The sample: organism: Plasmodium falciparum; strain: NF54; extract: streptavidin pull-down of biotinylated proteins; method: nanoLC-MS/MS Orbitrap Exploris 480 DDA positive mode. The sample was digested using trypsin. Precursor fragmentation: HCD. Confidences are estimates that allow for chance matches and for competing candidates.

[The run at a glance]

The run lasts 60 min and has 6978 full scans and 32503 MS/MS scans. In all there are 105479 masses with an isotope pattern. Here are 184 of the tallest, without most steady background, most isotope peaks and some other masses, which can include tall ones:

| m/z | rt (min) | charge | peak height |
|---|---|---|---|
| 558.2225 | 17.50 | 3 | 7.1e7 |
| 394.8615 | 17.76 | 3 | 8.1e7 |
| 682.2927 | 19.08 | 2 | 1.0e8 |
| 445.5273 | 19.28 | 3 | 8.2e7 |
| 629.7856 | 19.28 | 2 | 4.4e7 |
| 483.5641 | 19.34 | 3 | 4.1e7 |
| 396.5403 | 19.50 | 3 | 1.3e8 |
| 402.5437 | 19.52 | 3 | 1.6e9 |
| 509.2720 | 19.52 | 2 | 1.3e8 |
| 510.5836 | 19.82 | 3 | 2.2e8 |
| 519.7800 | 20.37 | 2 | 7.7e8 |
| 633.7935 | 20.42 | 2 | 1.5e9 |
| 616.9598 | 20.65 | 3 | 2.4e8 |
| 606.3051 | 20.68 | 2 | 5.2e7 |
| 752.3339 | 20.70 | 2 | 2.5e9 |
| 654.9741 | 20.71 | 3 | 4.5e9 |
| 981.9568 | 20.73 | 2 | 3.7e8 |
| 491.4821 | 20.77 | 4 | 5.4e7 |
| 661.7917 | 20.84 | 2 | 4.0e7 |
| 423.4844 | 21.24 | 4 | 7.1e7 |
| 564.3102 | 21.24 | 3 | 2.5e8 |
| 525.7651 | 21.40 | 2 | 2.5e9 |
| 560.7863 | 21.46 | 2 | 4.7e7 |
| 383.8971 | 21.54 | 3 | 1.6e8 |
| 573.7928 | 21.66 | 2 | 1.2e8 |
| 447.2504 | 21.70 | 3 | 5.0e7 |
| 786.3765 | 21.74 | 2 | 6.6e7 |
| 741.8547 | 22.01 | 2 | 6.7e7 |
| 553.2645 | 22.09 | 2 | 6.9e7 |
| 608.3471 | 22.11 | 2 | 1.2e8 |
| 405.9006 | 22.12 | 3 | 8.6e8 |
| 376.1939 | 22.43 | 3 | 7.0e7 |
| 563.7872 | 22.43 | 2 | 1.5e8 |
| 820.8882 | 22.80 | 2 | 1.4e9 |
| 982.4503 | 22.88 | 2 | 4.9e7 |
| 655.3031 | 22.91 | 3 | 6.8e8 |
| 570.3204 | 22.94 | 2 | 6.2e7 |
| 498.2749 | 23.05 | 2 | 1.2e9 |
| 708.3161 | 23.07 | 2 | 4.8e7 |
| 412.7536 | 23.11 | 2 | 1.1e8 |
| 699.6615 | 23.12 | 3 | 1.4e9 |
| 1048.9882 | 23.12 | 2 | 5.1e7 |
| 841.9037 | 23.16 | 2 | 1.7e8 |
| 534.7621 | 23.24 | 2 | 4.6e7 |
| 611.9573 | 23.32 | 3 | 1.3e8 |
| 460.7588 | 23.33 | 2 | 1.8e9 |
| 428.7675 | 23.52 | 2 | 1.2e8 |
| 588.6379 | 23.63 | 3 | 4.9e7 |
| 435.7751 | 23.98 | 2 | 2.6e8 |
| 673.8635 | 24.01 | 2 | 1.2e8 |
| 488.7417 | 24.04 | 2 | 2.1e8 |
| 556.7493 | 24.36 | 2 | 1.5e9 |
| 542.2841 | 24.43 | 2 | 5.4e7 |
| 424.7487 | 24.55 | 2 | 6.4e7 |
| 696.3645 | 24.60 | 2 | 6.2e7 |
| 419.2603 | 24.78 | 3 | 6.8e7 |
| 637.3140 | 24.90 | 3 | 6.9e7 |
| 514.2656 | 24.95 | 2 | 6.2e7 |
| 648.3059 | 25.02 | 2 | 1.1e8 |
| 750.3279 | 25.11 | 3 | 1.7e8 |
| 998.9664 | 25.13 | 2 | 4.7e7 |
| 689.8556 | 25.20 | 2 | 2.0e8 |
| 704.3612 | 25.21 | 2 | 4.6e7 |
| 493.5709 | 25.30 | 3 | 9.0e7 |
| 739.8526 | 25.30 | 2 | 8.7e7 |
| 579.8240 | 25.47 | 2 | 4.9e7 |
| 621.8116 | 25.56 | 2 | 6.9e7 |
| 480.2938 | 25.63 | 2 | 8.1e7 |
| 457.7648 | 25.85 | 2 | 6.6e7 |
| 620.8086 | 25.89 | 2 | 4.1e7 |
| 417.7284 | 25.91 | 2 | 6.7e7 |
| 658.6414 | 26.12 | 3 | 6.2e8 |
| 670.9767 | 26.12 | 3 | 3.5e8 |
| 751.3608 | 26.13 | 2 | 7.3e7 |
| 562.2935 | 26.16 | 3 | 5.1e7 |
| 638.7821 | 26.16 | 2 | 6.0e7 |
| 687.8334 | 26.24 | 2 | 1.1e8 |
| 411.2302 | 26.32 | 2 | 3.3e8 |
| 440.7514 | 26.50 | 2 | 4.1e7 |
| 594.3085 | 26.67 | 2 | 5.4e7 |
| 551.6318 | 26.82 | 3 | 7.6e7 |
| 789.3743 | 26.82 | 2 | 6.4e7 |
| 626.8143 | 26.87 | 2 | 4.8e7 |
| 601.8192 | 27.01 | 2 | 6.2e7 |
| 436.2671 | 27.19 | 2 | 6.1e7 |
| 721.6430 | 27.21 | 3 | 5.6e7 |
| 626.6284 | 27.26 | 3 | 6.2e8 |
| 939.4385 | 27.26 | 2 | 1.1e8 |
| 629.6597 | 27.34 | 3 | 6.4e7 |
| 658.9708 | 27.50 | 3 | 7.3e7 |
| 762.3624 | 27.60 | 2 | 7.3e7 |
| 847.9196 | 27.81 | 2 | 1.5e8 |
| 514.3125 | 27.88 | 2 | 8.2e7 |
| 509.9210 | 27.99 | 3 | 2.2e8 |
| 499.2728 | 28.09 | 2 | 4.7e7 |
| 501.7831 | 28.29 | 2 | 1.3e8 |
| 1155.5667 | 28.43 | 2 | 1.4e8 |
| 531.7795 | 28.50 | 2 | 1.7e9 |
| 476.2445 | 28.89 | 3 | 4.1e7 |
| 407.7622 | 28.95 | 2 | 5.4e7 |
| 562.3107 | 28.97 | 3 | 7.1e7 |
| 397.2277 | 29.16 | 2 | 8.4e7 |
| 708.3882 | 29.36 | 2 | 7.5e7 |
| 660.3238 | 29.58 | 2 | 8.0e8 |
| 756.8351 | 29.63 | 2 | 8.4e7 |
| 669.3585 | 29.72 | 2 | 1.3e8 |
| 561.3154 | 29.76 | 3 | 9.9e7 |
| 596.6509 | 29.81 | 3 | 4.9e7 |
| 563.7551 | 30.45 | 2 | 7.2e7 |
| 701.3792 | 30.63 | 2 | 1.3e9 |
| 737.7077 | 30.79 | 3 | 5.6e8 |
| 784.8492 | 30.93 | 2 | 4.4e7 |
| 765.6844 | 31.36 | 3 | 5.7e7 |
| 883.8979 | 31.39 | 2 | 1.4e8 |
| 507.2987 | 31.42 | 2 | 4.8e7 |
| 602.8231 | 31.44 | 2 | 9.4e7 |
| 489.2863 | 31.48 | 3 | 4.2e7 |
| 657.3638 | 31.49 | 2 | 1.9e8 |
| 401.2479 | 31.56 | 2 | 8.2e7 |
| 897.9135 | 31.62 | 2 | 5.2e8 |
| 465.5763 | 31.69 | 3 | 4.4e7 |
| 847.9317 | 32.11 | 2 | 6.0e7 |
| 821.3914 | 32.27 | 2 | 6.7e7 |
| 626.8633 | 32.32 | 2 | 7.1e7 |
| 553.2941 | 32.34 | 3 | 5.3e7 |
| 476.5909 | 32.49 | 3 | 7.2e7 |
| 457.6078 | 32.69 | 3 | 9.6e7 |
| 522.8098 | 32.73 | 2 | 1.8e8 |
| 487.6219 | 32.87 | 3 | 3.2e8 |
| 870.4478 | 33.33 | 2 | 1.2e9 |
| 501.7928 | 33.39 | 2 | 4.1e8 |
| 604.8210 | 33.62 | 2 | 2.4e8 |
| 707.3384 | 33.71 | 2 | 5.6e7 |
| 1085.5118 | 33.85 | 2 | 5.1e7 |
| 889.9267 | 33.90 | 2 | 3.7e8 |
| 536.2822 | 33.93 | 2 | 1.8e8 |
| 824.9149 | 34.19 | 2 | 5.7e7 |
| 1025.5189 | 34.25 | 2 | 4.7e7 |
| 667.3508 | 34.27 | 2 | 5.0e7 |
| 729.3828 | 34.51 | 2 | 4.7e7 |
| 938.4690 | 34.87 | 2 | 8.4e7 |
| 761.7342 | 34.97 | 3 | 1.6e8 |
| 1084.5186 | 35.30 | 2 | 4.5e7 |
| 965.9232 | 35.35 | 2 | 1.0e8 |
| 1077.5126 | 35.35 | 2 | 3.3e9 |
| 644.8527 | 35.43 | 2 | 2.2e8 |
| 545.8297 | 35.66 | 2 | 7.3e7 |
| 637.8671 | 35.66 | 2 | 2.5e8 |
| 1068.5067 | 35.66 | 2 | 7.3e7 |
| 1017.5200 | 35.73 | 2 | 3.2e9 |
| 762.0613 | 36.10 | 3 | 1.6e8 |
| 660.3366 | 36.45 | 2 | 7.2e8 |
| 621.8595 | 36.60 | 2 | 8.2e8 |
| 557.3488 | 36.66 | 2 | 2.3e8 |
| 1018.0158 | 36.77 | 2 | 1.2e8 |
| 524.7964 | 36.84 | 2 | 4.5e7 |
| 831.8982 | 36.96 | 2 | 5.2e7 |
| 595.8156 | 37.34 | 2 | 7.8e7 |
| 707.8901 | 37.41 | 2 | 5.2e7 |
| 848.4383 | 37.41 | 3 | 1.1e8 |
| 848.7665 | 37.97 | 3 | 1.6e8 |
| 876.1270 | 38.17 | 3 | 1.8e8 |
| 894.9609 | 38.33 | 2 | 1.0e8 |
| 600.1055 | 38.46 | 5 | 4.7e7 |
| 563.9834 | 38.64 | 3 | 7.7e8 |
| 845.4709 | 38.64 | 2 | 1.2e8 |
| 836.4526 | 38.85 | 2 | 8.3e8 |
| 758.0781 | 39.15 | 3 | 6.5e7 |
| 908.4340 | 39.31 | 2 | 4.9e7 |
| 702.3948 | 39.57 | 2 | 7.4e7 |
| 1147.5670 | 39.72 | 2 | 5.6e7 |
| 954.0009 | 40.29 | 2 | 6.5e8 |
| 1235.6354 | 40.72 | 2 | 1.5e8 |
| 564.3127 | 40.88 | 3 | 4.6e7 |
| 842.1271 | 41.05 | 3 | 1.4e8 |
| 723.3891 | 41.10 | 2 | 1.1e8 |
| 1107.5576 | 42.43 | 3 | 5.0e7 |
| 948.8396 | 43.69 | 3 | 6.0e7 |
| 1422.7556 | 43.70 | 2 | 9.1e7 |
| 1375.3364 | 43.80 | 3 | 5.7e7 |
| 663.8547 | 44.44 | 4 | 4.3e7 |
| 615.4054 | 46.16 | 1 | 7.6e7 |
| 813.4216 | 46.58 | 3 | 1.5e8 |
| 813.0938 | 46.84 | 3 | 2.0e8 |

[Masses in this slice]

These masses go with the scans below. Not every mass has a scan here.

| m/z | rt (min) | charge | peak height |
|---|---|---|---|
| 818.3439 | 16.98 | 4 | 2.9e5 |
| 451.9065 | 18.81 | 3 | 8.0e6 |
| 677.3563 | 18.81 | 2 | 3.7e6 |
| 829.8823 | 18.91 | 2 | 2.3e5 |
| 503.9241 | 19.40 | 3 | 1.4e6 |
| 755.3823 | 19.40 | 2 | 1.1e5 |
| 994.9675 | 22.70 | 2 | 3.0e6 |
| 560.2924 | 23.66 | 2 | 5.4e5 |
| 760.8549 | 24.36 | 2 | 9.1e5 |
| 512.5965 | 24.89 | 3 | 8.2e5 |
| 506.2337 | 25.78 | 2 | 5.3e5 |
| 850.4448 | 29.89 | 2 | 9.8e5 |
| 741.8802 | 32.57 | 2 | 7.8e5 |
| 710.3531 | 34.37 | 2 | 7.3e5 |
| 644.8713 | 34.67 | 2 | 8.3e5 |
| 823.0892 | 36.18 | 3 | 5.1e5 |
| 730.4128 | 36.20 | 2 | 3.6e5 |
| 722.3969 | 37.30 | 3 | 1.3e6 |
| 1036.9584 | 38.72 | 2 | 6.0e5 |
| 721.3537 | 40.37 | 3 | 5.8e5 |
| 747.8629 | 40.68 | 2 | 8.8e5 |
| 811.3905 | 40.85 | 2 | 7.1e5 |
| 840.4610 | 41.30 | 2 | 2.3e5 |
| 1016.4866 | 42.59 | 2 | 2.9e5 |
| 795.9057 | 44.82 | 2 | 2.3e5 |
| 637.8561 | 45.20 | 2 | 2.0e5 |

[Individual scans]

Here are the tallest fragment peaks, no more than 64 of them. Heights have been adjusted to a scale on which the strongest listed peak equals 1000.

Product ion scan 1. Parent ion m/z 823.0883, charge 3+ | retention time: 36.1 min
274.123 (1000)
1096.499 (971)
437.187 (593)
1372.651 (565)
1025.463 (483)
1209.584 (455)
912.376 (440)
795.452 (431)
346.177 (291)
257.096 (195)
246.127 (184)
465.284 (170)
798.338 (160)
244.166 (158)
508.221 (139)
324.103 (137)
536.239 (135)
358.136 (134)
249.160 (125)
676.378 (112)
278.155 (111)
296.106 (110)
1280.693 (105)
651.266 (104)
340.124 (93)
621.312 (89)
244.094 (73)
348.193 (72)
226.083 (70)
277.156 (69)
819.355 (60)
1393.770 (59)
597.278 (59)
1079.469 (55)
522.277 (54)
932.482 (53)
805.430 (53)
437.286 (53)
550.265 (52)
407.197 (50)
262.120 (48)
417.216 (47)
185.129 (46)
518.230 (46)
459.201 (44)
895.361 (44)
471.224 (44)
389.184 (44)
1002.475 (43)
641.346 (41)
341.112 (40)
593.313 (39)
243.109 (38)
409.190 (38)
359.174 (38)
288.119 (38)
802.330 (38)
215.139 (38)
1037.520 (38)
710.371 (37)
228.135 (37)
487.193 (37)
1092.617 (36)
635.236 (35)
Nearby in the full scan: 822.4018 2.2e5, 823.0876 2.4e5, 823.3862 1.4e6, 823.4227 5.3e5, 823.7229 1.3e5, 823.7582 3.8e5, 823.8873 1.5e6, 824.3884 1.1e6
Rank 1: ENNFVNQDIISTNIHEIIEPK
Conf.: probable
Fragment matches: 226.083 = b(2)-H2O+ | 244.094 = b(2)+ | 244.166 = y(2)+ | 340.124 = b(3)-H2O+ | 341.112 = b(3)-NH3+ | 358.136 = b(3)+ | 487.193 = b(4)-H2O+ | 932.482 = y(16)++ | 1092.617 = y(9)+ | 1280.693 = y(11)+ | 1393.770 = y(12)+
Further peaks fit a co-eluting peptide: LC(cam)YIALNFDEEMK, 2+, precursor 823.39. Ions: 274.123 = b(2)+ | 278.155 = y(2)+ | 407.197 = y(3)+ | 437.187 = b(3)+ | 536.239 = y(4)+ | 651.266 = y(5)+ | 798.338 = y(6)+ | 912.376 = y(7)+ | 1025.463 = y(8)+ | 1096.499 = y(9)+ | 1209.584 = y(10)+ | 1372.651 = y(11)+

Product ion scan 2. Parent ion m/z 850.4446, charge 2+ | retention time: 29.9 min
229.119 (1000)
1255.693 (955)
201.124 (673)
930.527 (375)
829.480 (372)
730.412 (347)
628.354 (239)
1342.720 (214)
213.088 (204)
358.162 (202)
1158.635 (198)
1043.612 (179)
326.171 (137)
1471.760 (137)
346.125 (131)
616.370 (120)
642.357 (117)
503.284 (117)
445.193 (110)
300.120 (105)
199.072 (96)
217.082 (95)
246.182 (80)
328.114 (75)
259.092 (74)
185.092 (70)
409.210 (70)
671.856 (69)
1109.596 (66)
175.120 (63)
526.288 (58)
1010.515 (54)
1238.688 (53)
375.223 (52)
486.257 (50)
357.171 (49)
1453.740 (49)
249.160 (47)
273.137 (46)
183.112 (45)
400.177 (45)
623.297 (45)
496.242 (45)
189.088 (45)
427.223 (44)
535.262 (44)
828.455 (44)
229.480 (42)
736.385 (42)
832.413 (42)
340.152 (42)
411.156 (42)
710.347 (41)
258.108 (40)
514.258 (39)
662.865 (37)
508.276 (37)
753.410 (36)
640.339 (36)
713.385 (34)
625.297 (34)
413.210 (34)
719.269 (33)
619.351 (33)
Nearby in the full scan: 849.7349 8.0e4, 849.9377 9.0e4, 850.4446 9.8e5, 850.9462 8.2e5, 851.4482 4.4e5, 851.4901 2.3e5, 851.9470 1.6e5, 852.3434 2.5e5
Rank 1: VEESPDLTVNLQEVK
Conf.: secure
Fragment matches: 185.092 = internal-SP | 189.088 = internal-ES-CO | 199.072 = internal-ES-H2O | 201.124 = a(2)+ | 213.088 = internal-PD | 217.082 = internal-ES | 229.119 = b(2)+ | 246.182 = y(2)+ | 258.108 = internal-QE | 259.092 = internal-EE | 300.120 = internal-SPD | 326.171 = internal-PDL | 328.114 = internal-EES-H2O | 340.152 = b(3)-H2O+ | 346.125 = internal-EES | 358.162 = b(3)+ | 375.223 = y(3)+ | 427.223 = internal-PDLT | 445.193 = b(4)+ | 486.257 = y(4)-NH3+ | 503.284 = y(4)+ | 526.288 = internal-PDLTV | 616.370 = y(5)+ | 619.351 = y(11)-H2O++ | 628.354 = y(11)++ | 662.865 = y(12)-H2O++ | 713.385 = y(6)-NH3+ | 730.412 = y(6)+ | 736.385 = y(13)++ | 829.480 = y(7)+ | 930.527 = y(8)+ | 1043.612 = y(9)+ | 1158.635 = y(10)+ | 1255.693 = y(11)+ | 1342.720 = y(12)+ | 1453.740 = y(13)-H2O+ | 1471.760 = y(13)+

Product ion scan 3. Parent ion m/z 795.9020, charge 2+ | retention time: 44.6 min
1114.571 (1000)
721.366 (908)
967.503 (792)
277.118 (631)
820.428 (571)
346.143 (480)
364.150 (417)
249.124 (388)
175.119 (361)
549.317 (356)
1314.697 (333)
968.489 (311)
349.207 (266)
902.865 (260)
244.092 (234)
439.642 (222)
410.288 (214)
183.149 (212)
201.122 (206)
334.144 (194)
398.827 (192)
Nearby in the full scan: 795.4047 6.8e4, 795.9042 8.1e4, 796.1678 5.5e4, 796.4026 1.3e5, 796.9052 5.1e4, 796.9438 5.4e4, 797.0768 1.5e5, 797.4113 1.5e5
Rank 1: FESLFFVGDFNIR
Conf.: secure
Fragment matches: 175.119 = y(1)+ | 201.122 = internal-SL | 249.124 = a(2)+ | 277.118 = b(2)+ | 346.143 = b(3)-H2O+ | 364.150 = b(3)+ | 549.317 = y(4)+ | 721.366 = y(6)+ | 820.428 = y(7)+ | 967.503 = y(8)+ | 1114.571 = y(9)+ | 1314.697 = y(11)+

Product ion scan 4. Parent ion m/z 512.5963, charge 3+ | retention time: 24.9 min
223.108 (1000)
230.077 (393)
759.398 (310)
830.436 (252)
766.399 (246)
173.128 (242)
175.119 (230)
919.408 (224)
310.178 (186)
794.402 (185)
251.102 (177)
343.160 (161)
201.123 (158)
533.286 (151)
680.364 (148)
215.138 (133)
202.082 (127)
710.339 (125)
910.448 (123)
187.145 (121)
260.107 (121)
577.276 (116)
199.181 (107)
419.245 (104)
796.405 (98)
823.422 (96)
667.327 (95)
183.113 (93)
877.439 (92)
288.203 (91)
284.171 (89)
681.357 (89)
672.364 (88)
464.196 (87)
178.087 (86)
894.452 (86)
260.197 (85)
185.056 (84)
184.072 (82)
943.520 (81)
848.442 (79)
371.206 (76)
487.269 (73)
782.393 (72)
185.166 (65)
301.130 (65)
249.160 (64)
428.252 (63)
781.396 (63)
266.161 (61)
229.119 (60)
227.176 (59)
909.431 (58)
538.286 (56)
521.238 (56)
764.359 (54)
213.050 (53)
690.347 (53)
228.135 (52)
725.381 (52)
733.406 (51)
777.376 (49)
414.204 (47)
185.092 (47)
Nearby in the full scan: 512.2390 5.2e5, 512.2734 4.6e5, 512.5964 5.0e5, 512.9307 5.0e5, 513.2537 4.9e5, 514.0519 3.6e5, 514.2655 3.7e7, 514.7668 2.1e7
Rank 1: SYLN(deam)NLASSTLSHK
Conf.: uncertain
Runners-up: SYLNN(deam)LASSTLSHK [uncertain]
Fragment matches (best match): 223.108 = a(2)+ | 251.102 = b(2)+ | 266.161 = y(2)-H2O+ | 284.171 = y(2)+ | 343.160 = internal-LN(deam)N | 371.206 = y(3)+ | 672.364 = y(6)+ | 759.398 = y(7)+ | 777.376 = b(7)+ | 830.436 = y(8)+ | 943.520 = y(9)+

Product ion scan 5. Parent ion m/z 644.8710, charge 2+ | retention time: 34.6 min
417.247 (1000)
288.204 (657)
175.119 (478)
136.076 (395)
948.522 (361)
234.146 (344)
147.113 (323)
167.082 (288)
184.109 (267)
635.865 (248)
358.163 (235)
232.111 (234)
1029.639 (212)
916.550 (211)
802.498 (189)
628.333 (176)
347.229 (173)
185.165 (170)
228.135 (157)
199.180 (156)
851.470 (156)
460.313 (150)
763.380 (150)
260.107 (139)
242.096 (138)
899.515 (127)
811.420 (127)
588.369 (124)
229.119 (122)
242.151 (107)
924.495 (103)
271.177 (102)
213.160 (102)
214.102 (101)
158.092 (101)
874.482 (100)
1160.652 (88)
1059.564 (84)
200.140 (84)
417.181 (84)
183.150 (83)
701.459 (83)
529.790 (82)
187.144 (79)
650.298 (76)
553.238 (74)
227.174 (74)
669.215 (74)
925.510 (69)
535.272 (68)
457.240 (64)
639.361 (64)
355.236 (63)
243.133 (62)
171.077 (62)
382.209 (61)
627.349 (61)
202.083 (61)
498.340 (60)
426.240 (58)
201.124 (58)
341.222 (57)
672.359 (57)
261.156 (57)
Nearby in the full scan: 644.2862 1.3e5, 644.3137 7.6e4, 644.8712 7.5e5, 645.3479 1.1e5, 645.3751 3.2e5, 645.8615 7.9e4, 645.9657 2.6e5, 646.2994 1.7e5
Rank 1: QMLNTLQLLSK
Conf.: secure
Fragment matches: 147.113 = y(1)+ | 232.111 = a(2)+ | 234.146 = y(2)+ | 242.096 = b(2)-H2O+ | 260.107 = b(2)+ | 347.229 = y(3)+ | 355.236 = internal-LQL | 457.240 = internal-NTLQ | 460.313 = y(4)+ | 588.369 = y(5)+ | 635.865 = parent-H2O++ | 701.459 = y(6)+ | 802.498 = y(7)+ | 811.420 = b(7)-H2O+ | 899.515 = y(8)-NH3+ | 916.550 = y(8)+ | 924.495 = b(8)-H2O+ | 1029.639 = y(9)+ | 1160.652 = y(10)+

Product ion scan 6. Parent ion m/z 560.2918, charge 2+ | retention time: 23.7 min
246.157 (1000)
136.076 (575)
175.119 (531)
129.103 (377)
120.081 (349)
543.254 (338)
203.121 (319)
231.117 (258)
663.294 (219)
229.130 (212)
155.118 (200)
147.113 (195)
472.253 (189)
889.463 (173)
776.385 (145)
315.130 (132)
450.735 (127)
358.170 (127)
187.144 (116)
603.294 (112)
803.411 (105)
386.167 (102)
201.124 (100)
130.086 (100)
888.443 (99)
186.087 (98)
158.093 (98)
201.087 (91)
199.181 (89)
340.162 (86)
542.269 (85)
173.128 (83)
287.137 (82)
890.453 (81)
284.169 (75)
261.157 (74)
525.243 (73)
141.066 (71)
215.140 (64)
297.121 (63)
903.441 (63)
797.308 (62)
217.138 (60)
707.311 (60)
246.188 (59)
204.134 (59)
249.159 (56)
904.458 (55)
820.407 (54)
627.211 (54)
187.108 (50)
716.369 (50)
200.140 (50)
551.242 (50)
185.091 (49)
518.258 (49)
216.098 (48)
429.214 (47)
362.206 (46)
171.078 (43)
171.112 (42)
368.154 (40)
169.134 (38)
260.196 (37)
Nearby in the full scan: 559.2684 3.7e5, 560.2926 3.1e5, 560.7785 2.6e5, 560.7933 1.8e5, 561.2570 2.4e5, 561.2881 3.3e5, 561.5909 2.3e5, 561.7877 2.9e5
Rank 1: VMIIGEDTNK
Conf.: secure
Fragment matches: 129.103 = y(1)-H2O+ | 130.086 = y(1)-NH3+ | 147.113 = y(1)+ | 203.121 = a(2)+ | 231.117 = b(2)+ | 261.157 = y(2)+ | 362.206 = y(3)+ | 663.294 = y(6)+ | 776.385 = y(7)+ | 889.463 = y(8)+

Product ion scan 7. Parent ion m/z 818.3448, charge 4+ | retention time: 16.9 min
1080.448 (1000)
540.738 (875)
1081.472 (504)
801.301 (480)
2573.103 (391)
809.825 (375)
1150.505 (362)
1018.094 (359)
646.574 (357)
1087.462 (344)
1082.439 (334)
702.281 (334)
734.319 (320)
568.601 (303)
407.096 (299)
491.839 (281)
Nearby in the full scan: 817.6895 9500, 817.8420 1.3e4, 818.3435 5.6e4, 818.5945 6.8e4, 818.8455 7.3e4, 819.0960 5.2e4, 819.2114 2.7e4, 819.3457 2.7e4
Rank 1: NPEHNDDNNKPNDNLTNDEPTYNNNDDK
Conf.: uncertain
Fragment matches: 540.738 = y(9)++ | 702.281 = y(6)-NH3+ | 801.301 = b(14)-NH3++ | 809.825 = b(14)++ | 1080.448 = y(9)+

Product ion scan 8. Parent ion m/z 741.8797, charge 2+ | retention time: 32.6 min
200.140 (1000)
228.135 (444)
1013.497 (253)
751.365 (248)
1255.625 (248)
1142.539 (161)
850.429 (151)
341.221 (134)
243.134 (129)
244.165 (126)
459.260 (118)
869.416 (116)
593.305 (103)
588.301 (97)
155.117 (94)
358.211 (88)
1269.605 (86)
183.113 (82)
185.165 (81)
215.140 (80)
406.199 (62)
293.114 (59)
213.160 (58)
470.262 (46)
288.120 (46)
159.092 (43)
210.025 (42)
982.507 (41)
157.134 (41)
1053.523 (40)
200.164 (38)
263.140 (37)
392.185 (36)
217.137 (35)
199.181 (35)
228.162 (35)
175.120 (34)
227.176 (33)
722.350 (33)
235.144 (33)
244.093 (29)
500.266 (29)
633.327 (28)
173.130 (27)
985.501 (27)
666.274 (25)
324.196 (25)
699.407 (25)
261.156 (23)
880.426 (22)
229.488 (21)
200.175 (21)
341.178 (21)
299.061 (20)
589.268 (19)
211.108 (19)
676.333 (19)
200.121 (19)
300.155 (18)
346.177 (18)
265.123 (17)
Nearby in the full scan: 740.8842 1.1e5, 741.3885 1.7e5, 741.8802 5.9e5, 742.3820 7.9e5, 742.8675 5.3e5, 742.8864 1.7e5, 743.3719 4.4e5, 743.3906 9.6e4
Rank 1: NILEYVYETNPK
Conf.: secure
Fragment matches: 199.181 = internal-IL-CO | 200.140 = a(2)+ | 211.108 = b(2)-NH3+ | 215.140 = internal-LE-CO | 227.176 = internal-IL | 228.135 = b(2)+ | 235.144 = internal-YV-CO | 243.134 = internal-LE | 244.165 = y(2)+ | 263.140 = internal-YV | 293.114 = internal-EY | 324.196 = b(3)-NH3+ | 341.221 = b(3)+ | 358.211 = y(3)+ | 392.185 = internal-EYV | 406.199 = internal-LEY | 459.260 = y(4)+ | 470.262 = b(4)+ | 588.301 = y(5)+ | 633.327 = b(5)+ | 751.365 = y(6)+ | 850.429 = y(7)+ | 1013.497 = y(8)+ | 1142.539 = y(9)+ | 1255.625 = y(10)+
Further peaks fit a co-eluting peptide: IVTDALFEPTYGR, 2+, precursor 741.39. Ions: 175.120 = y(1)+ | 213.160 = b(2)+ | 593.305 = y(5)+ | 722.350 = y(6)+ | 869.416 = y(7)+ | 982.507 = y(8)+

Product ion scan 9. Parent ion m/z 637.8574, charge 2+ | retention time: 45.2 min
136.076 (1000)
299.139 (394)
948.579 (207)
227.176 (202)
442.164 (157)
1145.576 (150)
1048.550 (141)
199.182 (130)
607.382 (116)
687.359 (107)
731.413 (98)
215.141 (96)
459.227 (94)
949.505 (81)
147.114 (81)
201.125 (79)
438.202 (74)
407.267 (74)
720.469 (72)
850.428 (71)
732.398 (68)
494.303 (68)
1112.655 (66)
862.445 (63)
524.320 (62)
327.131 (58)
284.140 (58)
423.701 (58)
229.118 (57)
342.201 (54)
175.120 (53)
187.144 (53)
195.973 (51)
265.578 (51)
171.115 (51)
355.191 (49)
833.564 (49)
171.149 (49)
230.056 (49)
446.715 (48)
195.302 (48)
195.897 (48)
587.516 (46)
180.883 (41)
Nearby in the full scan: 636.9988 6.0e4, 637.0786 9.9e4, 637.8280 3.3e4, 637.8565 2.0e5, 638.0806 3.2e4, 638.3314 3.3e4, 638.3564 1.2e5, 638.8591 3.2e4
Rank 1: YYDILLSFIK
Conf.: secure
Fragment matches: 136.076 = Imm-Y | 147.114 = y(1)+ | 199.182 = internal-IL-CO | 201.125 = internal-LS | 227.176 = internal-IL | 229.118 = internal-DI | 299.139 = a(2)+ | 327.131 = b(2)+ | 342.201 = internal-DIL | 407.267 = y(3)+ | 442.164 = b(3)+ | 494.303 = y(4)+ | 607.382 = y(5)+ | 720.469 = y(6)+ | 833.564 = y(7)+ | 850.428 = b(7)-H2O+ | 948.579 = y(8)+

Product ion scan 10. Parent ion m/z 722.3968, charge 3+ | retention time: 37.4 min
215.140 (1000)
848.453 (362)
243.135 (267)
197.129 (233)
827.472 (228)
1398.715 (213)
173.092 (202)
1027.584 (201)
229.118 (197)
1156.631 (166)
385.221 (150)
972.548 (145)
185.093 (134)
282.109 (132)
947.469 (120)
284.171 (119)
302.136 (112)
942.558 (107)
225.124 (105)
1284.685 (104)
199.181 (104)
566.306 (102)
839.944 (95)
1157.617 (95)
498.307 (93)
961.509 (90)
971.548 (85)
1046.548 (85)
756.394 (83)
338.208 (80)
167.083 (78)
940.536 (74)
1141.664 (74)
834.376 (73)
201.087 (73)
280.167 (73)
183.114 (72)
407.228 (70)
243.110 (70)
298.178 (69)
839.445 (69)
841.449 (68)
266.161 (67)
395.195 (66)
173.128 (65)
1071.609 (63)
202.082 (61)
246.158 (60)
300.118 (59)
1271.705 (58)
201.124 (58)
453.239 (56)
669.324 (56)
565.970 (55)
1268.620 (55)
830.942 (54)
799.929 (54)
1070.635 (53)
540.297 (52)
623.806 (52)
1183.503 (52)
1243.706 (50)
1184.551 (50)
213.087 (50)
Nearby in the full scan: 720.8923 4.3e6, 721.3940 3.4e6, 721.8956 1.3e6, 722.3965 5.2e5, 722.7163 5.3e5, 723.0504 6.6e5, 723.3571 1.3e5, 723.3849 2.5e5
Rank 1: unidentified

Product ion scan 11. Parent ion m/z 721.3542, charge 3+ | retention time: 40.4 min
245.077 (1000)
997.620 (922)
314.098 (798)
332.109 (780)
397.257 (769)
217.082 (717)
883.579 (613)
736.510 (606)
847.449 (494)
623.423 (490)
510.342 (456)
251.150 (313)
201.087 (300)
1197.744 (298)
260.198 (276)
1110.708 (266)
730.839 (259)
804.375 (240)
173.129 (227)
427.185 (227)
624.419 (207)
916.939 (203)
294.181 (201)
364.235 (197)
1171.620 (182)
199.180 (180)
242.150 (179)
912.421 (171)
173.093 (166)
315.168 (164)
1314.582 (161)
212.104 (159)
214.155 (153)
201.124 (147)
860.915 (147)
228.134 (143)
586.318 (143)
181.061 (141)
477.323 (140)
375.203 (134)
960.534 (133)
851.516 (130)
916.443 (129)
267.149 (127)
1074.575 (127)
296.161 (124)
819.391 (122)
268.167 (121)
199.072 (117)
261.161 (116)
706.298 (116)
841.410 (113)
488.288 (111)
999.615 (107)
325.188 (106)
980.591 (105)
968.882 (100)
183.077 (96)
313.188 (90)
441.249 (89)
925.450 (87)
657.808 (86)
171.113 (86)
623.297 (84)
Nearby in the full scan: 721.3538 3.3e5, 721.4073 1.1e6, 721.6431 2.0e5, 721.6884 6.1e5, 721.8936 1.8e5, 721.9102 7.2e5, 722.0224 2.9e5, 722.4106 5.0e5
Rank 1: EAIQIFFDDNKDAVDFFK
Conf.: probable
Fragment matches: 173.093 = a(2)+ | 183.077 = b(2)-H2O+ | 201.087 = b(2)+ | 294.181 = y(2)+ | 296.161 = b(3)-H2O+ | 441.249 = y(3)+ | 730.839 = y(12)++ | 804.375 = y(13)++ | 841.410 = y(7)+ | 860.915 = y(14)++
Further peaks fit a co-eluting peptide: DESLNFLLIHLK, 2+, precursor 721.41. Ions: 245.077 = b(2)+ | 260.198 = y(2)+ | 332.109 = b(3)+ | 397.257 = y(3)+ | 510.342 = y(4)+ | 623.423 = y(5)+ | 736.510 = y(6)+ | 819.391 = b(7)+ | 883.579 = y(7)+ | 997.620 = y(8)+ | 1110.708 = y(9)+ | 1197.744 = y(10)+

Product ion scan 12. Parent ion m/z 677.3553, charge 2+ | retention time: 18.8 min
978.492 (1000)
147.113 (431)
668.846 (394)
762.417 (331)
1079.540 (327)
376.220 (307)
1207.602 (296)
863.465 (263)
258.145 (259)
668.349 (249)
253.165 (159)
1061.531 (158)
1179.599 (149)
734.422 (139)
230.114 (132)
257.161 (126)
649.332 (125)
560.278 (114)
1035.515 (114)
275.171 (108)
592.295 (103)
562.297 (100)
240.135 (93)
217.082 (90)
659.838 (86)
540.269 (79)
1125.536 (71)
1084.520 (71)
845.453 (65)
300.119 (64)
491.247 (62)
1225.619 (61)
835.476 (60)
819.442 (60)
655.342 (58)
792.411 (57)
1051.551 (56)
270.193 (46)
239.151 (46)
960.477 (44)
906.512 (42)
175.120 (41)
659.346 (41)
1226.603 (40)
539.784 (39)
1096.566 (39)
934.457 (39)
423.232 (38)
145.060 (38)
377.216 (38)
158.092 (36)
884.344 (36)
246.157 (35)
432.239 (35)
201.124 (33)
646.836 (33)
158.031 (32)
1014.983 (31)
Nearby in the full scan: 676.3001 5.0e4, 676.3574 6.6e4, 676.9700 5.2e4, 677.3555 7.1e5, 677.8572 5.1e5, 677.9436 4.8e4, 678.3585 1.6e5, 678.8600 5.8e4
Rank 1: IRYESITDTQK
Conf.: secure
Fragment matches: 147.113 = y(1)+ | 201.124 = internal-SI | 217.082 = internal-ES | 230.114 = internal-TQ | 253.165 = b(2)-NH3+ | 257.161 = y(2)-H2O+ | 258.145 = y(2)-NH3+ | 270.193 = b(2)+ | 275.171 = y(2)+ | 376.220 = y(3)+ | 423.232 = b(7)-H2O++ | 432.239 = b(7)++ | 491.247 = y(4)+ | 540.269 = b(9)++ | 562.297 = b(4)+ | 592.295 = y(5)+ | 649.332 = b(5)+ | 668.349 = parent-H2O++ | 668.846 = parent-NH3++ | 734.422 = a(6)+ | 762.417 = b(6)+ | 792.411 = y(7)+ | 845.453 = b(7)-H2O+ | 863.465 = b(7)+ | 960.477 = b(8)-H2O+ | 978.492 = b(8)+ | 1051.551 = a(9)+ | 1061.531 = b(9)-H2O+ | 1079.540 = b(9)+ | 1084.520 = y(9)+ | 1179.599 = a(10)+ | 1207.602 = b(10)+

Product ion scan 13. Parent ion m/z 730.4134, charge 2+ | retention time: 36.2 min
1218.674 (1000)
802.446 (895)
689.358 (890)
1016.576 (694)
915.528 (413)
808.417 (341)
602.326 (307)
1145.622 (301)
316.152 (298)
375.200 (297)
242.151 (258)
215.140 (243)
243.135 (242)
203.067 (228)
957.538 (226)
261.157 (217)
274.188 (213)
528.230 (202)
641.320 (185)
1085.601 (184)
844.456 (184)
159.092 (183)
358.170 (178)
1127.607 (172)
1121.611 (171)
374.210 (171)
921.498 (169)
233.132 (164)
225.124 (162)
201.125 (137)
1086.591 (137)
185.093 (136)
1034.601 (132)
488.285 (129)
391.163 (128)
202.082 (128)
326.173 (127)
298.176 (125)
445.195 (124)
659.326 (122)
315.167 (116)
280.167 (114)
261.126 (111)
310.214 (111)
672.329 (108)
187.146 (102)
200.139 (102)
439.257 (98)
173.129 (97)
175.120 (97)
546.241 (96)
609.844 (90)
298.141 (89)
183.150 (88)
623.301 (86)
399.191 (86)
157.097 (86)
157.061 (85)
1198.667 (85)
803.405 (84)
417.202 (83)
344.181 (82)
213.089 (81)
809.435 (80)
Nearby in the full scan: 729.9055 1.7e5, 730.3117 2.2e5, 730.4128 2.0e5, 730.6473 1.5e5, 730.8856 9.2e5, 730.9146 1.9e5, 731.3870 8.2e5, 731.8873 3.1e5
Rank 1: LQPSLLYLEEVR
Conf.: secure
Fragment matches: 175.120 = y(1)+ | 225.124 = b(2)-NH3+ | 242.151 = b(2)+ | 274.188 = y(2)+ | 280.167 = internal-PSL-H2O | 298.176 = internal-PSL | 609.844 = y(10)++ | 808.417 = y(6)+ | 921.498 = y(7)+ | 1016.576 = y(8)-H2O+ | 1034.601 = y(8)+ | 1121.611 = y(9)+ | 1218.674 = y(10)+
Further peaks fit a co-eluting peptide: SDLETLLSNLNNK, 2+, precursor 730.89. Ions: 203.067 = b(2)+ | 261.157 = y(2)+ | 316.152 = b(3)+ | 375.200 = y(3)+ | 445.195 = b(4)+ | 488.285 = y(4)+ | 546.241 = b(5)+ | 602.326 = y(5)+ | 659.326 = b(6)+ | 689.358 = y(6)+ | 802.446 = y(7)+ | 915.528 = y(8)+ | 1145.622 = y(10)+

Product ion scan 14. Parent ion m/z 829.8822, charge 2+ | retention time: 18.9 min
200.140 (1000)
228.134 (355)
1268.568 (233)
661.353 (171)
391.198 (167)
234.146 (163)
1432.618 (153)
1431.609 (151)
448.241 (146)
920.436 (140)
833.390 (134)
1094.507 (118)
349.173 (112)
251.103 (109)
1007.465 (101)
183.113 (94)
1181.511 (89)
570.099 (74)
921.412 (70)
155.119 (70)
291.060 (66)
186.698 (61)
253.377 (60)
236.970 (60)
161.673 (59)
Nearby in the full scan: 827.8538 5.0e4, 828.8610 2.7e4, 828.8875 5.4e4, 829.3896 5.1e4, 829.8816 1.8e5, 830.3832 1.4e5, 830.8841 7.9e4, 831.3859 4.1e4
Rank 1: NIYSSSSSGN(deam)NVVDSK
Conf.: probable
Fragment matches: 200.140 = a(2)+ | 228.134 = b(2)+ | 234.146 = y(2)+ | 251.103 = internal-YS | 349.173 = y(3)+ | 391.198 = b(3)+ | 448.241 = y(4)+ | 661.353 = y(6)+ | 833.390 = y(8)+ | 920.436 = y(9)+ | 1007.465 = y(10)+ | 1094.507 = y(11)+ | 1181.511 = y(12)+ | 1268.568 = y(13)+ | 1431.609 = y(14)+ | 1432.618 = y(14)+ M+1

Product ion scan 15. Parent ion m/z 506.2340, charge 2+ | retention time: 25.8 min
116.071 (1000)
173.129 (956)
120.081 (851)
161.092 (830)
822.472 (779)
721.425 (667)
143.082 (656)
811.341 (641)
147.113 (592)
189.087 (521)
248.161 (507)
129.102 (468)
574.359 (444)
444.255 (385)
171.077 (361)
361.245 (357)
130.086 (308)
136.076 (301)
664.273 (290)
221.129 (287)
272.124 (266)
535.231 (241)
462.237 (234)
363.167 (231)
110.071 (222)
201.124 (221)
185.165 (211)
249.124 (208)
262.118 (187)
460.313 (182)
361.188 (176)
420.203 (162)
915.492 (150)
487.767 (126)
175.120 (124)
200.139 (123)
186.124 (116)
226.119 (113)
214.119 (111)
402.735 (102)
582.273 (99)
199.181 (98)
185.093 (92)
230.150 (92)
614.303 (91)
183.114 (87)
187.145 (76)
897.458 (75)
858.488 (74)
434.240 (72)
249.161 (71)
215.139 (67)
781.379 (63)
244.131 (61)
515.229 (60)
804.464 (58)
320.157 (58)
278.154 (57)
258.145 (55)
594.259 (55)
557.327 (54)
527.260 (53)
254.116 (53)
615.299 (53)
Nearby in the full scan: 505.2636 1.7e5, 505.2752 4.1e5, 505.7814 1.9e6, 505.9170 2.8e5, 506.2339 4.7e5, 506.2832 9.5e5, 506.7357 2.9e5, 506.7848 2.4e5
Rank 1: SLFEDMNR
Conf.: secure
Fragment matches: 120.081 = Imm-F | 173.129 = a(2)+ | 175.120 = y(1)+ | 183.114 = b(2)-H2O+ | 201.124 = b(2)+ | 420.203 = y(3)+ | 535.231 = y(4)+ | 664.273 = y(5)+ | 811.341 = y(6)+

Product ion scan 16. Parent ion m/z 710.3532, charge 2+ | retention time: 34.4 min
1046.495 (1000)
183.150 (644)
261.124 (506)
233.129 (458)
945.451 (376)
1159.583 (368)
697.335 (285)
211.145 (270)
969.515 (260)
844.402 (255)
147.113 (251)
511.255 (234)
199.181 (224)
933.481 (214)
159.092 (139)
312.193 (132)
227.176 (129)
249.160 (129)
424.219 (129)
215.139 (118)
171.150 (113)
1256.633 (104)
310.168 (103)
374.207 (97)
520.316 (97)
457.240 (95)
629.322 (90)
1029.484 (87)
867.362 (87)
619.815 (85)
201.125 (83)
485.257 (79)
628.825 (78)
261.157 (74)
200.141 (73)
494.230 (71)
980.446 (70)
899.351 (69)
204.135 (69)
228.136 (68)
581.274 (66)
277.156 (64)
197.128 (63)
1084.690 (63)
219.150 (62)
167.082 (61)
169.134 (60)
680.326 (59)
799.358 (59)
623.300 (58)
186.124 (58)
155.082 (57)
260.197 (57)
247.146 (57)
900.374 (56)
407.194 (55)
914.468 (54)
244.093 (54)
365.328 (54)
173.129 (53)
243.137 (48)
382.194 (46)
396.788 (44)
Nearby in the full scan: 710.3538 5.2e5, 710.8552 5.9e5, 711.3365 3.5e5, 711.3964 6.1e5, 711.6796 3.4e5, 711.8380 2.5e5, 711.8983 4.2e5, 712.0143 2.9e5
Rank 1: YPITTFWSNYK
Conf.: secure
Fragment matches: 147.113 = y(1)+ | 159.092 = Imm-W | 183.150 = internal-PI-CO | 197.128 = internal-IT-H2O | 211.145 = internal-PI | 215.139 = internal-IT | 233.129 = a(2)+ | 261.124 = b(2)+ | 312.193 = internal-PIT | 374.207 = b(3)+ | 407.194 = y(3)-NH3+ | 424.219 = y(3)+ | 457.240 = b(4)-H2O+ | 494.230 = y(4)-NH3+ | 511.255 = y(4)+ | 619.815 = y(10)-H2O++ | 628.825 = y(10)++ | 629.322 = y(10)++ M+1 | 697.335 = y(5)+ | 844.402 = y(6)+ | 945.451 = y(7)+ | 1029.484 = y(8)-NH3+ | 1046.495 = y(8)+ | 1159.583 = y(9)+ | 1256.633 = y(10)+

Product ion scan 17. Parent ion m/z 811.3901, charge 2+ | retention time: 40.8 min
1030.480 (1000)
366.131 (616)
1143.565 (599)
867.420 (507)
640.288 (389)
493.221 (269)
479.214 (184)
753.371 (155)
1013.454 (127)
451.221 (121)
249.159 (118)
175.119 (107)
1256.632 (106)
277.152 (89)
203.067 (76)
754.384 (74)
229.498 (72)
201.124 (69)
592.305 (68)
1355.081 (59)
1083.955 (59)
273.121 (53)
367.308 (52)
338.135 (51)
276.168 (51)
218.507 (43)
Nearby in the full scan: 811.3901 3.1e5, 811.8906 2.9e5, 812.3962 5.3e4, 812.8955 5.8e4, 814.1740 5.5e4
Rank 1: SDYLLYNLFGC(cam)TR
Conf.: secure
Fragment matches: 175.119 = y(1)+ | 203.067 = b(2)+ | 276.168 = y(2)+ | 338.135 = a(3)+ | 366.131 = b(3)+ | 451.221 = a(4)+ | 479.214 = b(4)+ | 493.221 = y(4)+ | 592.305 = b(5)+ | 640.288 = y(5)+ | 753.371 = y(6)+ | 867.420 = y(7)+ | 1013.454 = y(8)-NH3+ | 1030.480 = y(8)+ | 1143.565 = y(9)+

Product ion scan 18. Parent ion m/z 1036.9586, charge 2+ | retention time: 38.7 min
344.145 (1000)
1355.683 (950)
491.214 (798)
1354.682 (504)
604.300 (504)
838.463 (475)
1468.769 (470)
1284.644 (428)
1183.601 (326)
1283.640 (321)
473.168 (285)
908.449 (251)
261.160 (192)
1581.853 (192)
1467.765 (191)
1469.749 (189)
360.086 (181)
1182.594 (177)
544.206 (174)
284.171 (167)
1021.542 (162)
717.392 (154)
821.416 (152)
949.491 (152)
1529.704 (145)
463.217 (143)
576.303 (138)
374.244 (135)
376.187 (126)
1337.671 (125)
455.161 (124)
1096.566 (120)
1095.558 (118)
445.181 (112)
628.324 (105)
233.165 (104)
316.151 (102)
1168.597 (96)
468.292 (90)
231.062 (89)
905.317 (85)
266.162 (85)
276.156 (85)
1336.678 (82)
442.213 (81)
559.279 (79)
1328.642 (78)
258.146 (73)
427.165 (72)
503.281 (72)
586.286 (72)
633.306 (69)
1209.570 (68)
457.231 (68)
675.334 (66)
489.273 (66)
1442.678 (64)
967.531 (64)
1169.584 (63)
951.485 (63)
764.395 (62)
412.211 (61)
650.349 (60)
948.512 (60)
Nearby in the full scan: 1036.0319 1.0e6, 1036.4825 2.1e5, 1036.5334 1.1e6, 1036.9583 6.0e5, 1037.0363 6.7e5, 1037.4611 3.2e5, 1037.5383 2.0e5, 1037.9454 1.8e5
Rank 1: C(pyrocam)DTLASNC(cam)FLSGNFNIEK
Conf.: favoured
Fragment matches: 258.146 = y(2)-H2O+ | 276.156 = y(2)+ | 360.086 = b(3)+ | 455.161 = b(4)-H2O+ | 473.168 = b(4)+ | 503.281 = y(4)+ | 544.206 = b(5)+ | 650.349 = y(5)+ | 764.395 = y(6)+ | 821.416 = y(7)+ | 905.317 = b(8)+ | 908.449 = y(8)+ | 1021.542 = y(9)+ | 1168.597 = y(10)+ | 1328.642 = y(11)+ | 1442.678 = y(12)+ | 1529.704 = y(13)+

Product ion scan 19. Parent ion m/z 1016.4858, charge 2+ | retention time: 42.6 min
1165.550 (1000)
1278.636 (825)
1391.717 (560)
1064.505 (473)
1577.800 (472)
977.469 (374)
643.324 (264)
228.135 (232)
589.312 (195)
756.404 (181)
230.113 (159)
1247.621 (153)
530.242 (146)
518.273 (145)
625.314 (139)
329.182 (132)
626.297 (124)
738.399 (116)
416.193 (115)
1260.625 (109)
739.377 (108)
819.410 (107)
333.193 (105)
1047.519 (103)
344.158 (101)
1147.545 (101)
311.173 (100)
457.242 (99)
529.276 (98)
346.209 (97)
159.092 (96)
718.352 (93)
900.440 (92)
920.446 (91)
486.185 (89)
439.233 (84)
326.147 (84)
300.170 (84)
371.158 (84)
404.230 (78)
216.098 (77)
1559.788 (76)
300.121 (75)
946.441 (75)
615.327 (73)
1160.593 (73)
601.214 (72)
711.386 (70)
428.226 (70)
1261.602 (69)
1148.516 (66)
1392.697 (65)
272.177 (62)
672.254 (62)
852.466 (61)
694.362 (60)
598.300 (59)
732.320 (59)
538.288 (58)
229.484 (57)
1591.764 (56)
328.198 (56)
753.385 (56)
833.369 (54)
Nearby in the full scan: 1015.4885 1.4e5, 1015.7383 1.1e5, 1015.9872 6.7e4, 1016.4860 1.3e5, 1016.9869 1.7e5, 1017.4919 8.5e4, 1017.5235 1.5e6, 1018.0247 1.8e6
Rank 1: APSDADDISIFFNTYLDK
Conf.: probable
Fragment matches: 228.135 = a(3)+ | 371.158 = b(4)+ | 538.288 = y(4)+ | 672.254 = b(7)+ | 753.385 = y(6)+ | 900.440 = y(7)+ | 1047.519 = y(8)+ | 1160.593 = y(9)+ | 1247.621 = y(10)+

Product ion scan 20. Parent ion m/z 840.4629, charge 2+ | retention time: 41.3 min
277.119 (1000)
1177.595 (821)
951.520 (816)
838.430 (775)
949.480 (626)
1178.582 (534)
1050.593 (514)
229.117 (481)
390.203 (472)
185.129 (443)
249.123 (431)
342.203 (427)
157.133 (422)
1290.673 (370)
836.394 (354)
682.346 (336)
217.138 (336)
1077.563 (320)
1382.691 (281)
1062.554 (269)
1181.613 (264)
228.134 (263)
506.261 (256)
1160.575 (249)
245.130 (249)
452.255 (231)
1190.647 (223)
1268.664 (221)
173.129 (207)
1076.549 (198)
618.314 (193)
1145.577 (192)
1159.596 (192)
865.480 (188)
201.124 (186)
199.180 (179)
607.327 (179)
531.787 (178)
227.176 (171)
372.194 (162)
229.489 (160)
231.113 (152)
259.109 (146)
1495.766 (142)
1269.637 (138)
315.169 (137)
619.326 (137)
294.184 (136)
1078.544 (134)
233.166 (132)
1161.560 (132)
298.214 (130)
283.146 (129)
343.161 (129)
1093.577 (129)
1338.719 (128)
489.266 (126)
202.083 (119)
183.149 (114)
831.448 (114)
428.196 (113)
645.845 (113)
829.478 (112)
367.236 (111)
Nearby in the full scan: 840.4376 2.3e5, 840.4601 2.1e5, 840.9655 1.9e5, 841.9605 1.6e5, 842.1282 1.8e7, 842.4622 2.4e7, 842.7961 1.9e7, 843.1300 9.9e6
Rank 1: unassigned
A peptide near this m/z would explain some peaks: EFLIDILNDMSNKK, 2+, precursor 840.44. Ions: 277.119 = b(2)+ | 390.203 = b(3)+ | 607.327 = y(5)+ | 618.314 = b(5)+ | 836.394 = y(7)+ | 949.480 = y(8)+ | 1062.554 = y(9)+ | 1177.595 = y(10)+ | 1290.673 = y(11)+

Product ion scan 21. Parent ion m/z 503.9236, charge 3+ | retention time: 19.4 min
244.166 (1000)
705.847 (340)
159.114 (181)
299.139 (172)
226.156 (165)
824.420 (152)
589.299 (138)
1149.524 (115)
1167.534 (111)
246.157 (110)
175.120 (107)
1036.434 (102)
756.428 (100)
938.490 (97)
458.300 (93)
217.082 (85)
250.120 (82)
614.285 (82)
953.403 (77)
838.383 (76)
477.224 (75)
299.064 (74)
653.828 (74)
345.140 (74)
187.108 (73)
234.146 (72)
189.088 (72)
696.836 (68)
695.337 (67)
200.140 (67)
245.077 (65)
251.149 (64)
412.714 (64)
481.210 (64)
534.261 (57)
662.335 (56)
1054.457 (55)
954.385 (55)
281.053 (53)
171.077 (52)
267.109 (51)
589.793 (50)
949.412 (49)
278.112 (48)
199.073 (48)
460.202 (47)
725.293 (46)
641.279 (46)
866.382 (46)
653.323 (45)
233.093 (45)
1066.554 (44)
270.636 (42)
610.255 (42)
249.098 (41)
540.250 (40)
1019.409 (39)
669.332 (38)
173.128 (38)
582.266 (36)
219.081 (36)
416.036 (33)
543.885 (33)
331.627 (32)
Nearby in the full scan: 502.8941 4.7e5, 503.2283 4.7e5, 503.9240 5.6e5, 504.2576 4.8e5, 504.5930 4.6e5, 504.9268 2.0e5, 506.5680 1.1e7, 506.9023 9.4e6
Rank 1: VSEQQHDIDTLPK
Conf.: secure
Fragment matches: 159.114 = a(2)+ | 187.108 = b(2)+ | 226.156 = y(2)-H2O+ | 244.166 = y(2)+ | 345.140 = internal-SEQ | 458.300 = y(4)+ | 589.299 = y(10)-NH3++ | 653.323 = y(11)-H2O++ | 662.335 = y(11)++ | 696.836 = y(12)-H2O++ | 705.847 = y(12)++ | 938.490 = y(8)+ | 1066.554 = y(9)+

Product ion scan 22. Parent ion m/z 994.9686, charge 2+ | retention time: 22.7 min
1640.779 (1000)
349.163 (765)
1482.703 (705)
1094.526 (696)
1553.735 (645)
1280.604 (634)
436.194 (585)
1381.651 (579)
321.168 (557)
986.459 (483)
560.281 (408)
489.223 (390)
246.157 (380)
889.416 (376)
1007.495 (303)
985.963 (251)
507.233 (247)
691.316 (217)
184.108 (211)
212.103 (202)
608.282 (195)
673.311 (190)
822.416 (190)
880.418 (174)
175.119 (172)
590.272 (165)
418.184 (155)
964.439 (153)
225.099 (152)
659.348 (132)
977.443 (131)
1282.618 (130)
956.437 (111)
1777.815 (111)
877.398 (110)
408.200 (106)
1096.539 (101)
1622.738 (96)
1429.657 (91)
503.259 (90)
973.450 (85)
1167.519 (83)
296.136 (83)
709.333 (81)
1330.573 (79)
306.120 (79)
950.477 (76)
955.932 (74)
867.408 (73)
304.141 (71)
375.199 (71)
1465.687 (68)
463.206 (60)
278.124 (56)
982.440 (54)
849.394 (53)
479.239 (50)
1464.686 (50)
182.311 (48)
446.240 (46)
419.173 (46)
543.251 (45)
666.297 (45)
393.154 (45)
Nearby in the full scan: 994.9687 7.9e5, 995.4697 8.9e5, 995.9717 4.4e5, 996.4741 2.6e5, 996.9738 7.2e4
Rank 1: not identified

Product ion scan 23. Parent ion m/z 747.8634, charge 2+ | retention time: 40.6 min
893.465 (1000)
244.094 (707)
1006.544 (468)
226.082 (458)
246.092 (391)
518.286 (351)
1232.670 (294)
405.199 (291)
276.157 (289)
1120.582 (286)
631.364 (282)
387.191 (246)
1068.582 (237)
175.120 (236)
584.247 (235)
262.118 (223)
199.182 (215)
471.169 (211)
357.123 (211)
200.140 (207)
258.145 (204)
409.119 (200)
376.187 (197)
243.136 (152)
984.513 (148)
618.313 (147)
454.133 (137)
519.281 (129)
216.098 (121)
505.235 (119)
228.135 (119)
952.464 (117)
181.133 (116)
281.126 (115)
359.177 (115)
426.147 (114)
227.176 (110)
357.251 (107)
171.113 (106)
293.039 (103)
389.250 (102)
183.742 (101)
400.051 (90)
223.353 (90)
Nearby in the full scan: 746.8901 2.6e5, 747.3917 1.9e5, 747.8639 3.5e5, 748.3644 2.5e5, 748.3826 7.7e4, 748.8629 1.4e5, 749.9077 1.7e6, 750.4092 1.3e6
Rank 1: ENMNIFDIIEEK
Conf.: secure
Fragment matches: 199.182 = internal-II-CO | 200.140 = internal-NI-CO | 216.098 = a(2)+ | 226.082 = b(2)-H2O+ | 227.176 = internal-II | 228.135 = internal-NI | 243.136 = internal-IE | 244.094 = b(2)+ | 246.092 = internal-NM | 258.145 = y(2)-H2O+ | 276.157 = y(2)+ | 357.123 = b(3)-H2O+ | 359.177 = internal-MNI | 376.187 = internal-IFD | 387.191 = y(3)-H2O+ | 405.199 = y(3)+ | 471.169 = b(4)-H2O+ | 518.286 = y(4)+ | 584.247 = b(5)-H2O+ | 631.364 = y(5)+ | 893.465 = y(7)+ | 1006.544 = y(8)+ | 1120.582 = y(9)+

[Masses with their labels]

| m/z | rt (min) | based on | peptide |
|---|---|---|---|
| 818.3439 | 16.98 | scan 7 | NPEHNDDNNKPNDNLTNDEPTYNNNDDK (uncertain) |
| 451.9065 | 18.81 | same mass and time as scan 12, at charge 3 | IRYESITDTQK |
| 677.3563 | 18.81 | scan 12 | IRYESITDTQK |
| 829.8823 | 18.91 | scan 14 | NIYSSSSSGN(deam)NVVDSK |
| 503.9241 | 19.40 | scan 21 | VSEQQHDIDTLPK |
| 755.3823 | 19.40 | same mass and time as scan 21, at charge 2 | VSEQQHDIDTLPK |
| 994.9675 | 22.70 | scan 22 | unassigned |
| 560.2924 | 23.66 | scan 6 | VMIIGEDTNK |
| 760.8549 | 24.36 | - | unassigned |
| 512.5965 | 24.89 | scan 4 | SYLN(deam)NLASSTLSHK (site uncertain) |
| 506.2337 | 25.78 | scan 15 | SLFEDMNR |
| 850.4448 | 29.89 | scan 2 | VEESPDLTVNLQEVK |
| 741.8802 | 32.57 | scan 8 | NILEYVYETNPK |
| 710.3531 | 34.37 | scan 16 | YPITTFWSNYK |
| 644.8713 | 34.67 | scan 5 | QMLNTLQLLSK |
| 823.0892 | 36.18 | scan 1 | ENNFVNQDIISTNIHEIIEPK |
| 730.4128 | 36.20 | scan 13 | LQPSLLYLEEVR |
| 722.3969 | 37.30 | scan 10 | unassigned |
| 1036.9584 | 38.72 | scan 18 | C(pyrocam)DTLASNC(cam)FLSGNFNIEK (uncertain) |
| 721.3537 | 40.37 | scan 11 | EAIQIFFDDNKDAVDFFK |
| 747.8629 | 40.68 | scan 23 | ENMNIFDIIEEK |
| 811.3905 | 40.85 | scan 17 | SDYLLYNLFGC(cam)TR |
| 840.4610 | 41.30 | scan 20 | unassigned |
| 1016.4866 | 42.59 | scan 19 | APSDADDISIFFNTYLDK |
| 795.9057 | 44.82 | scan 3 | FESLFFVGDFNIR |
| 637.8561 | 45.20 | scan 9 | YYDILLSFIK |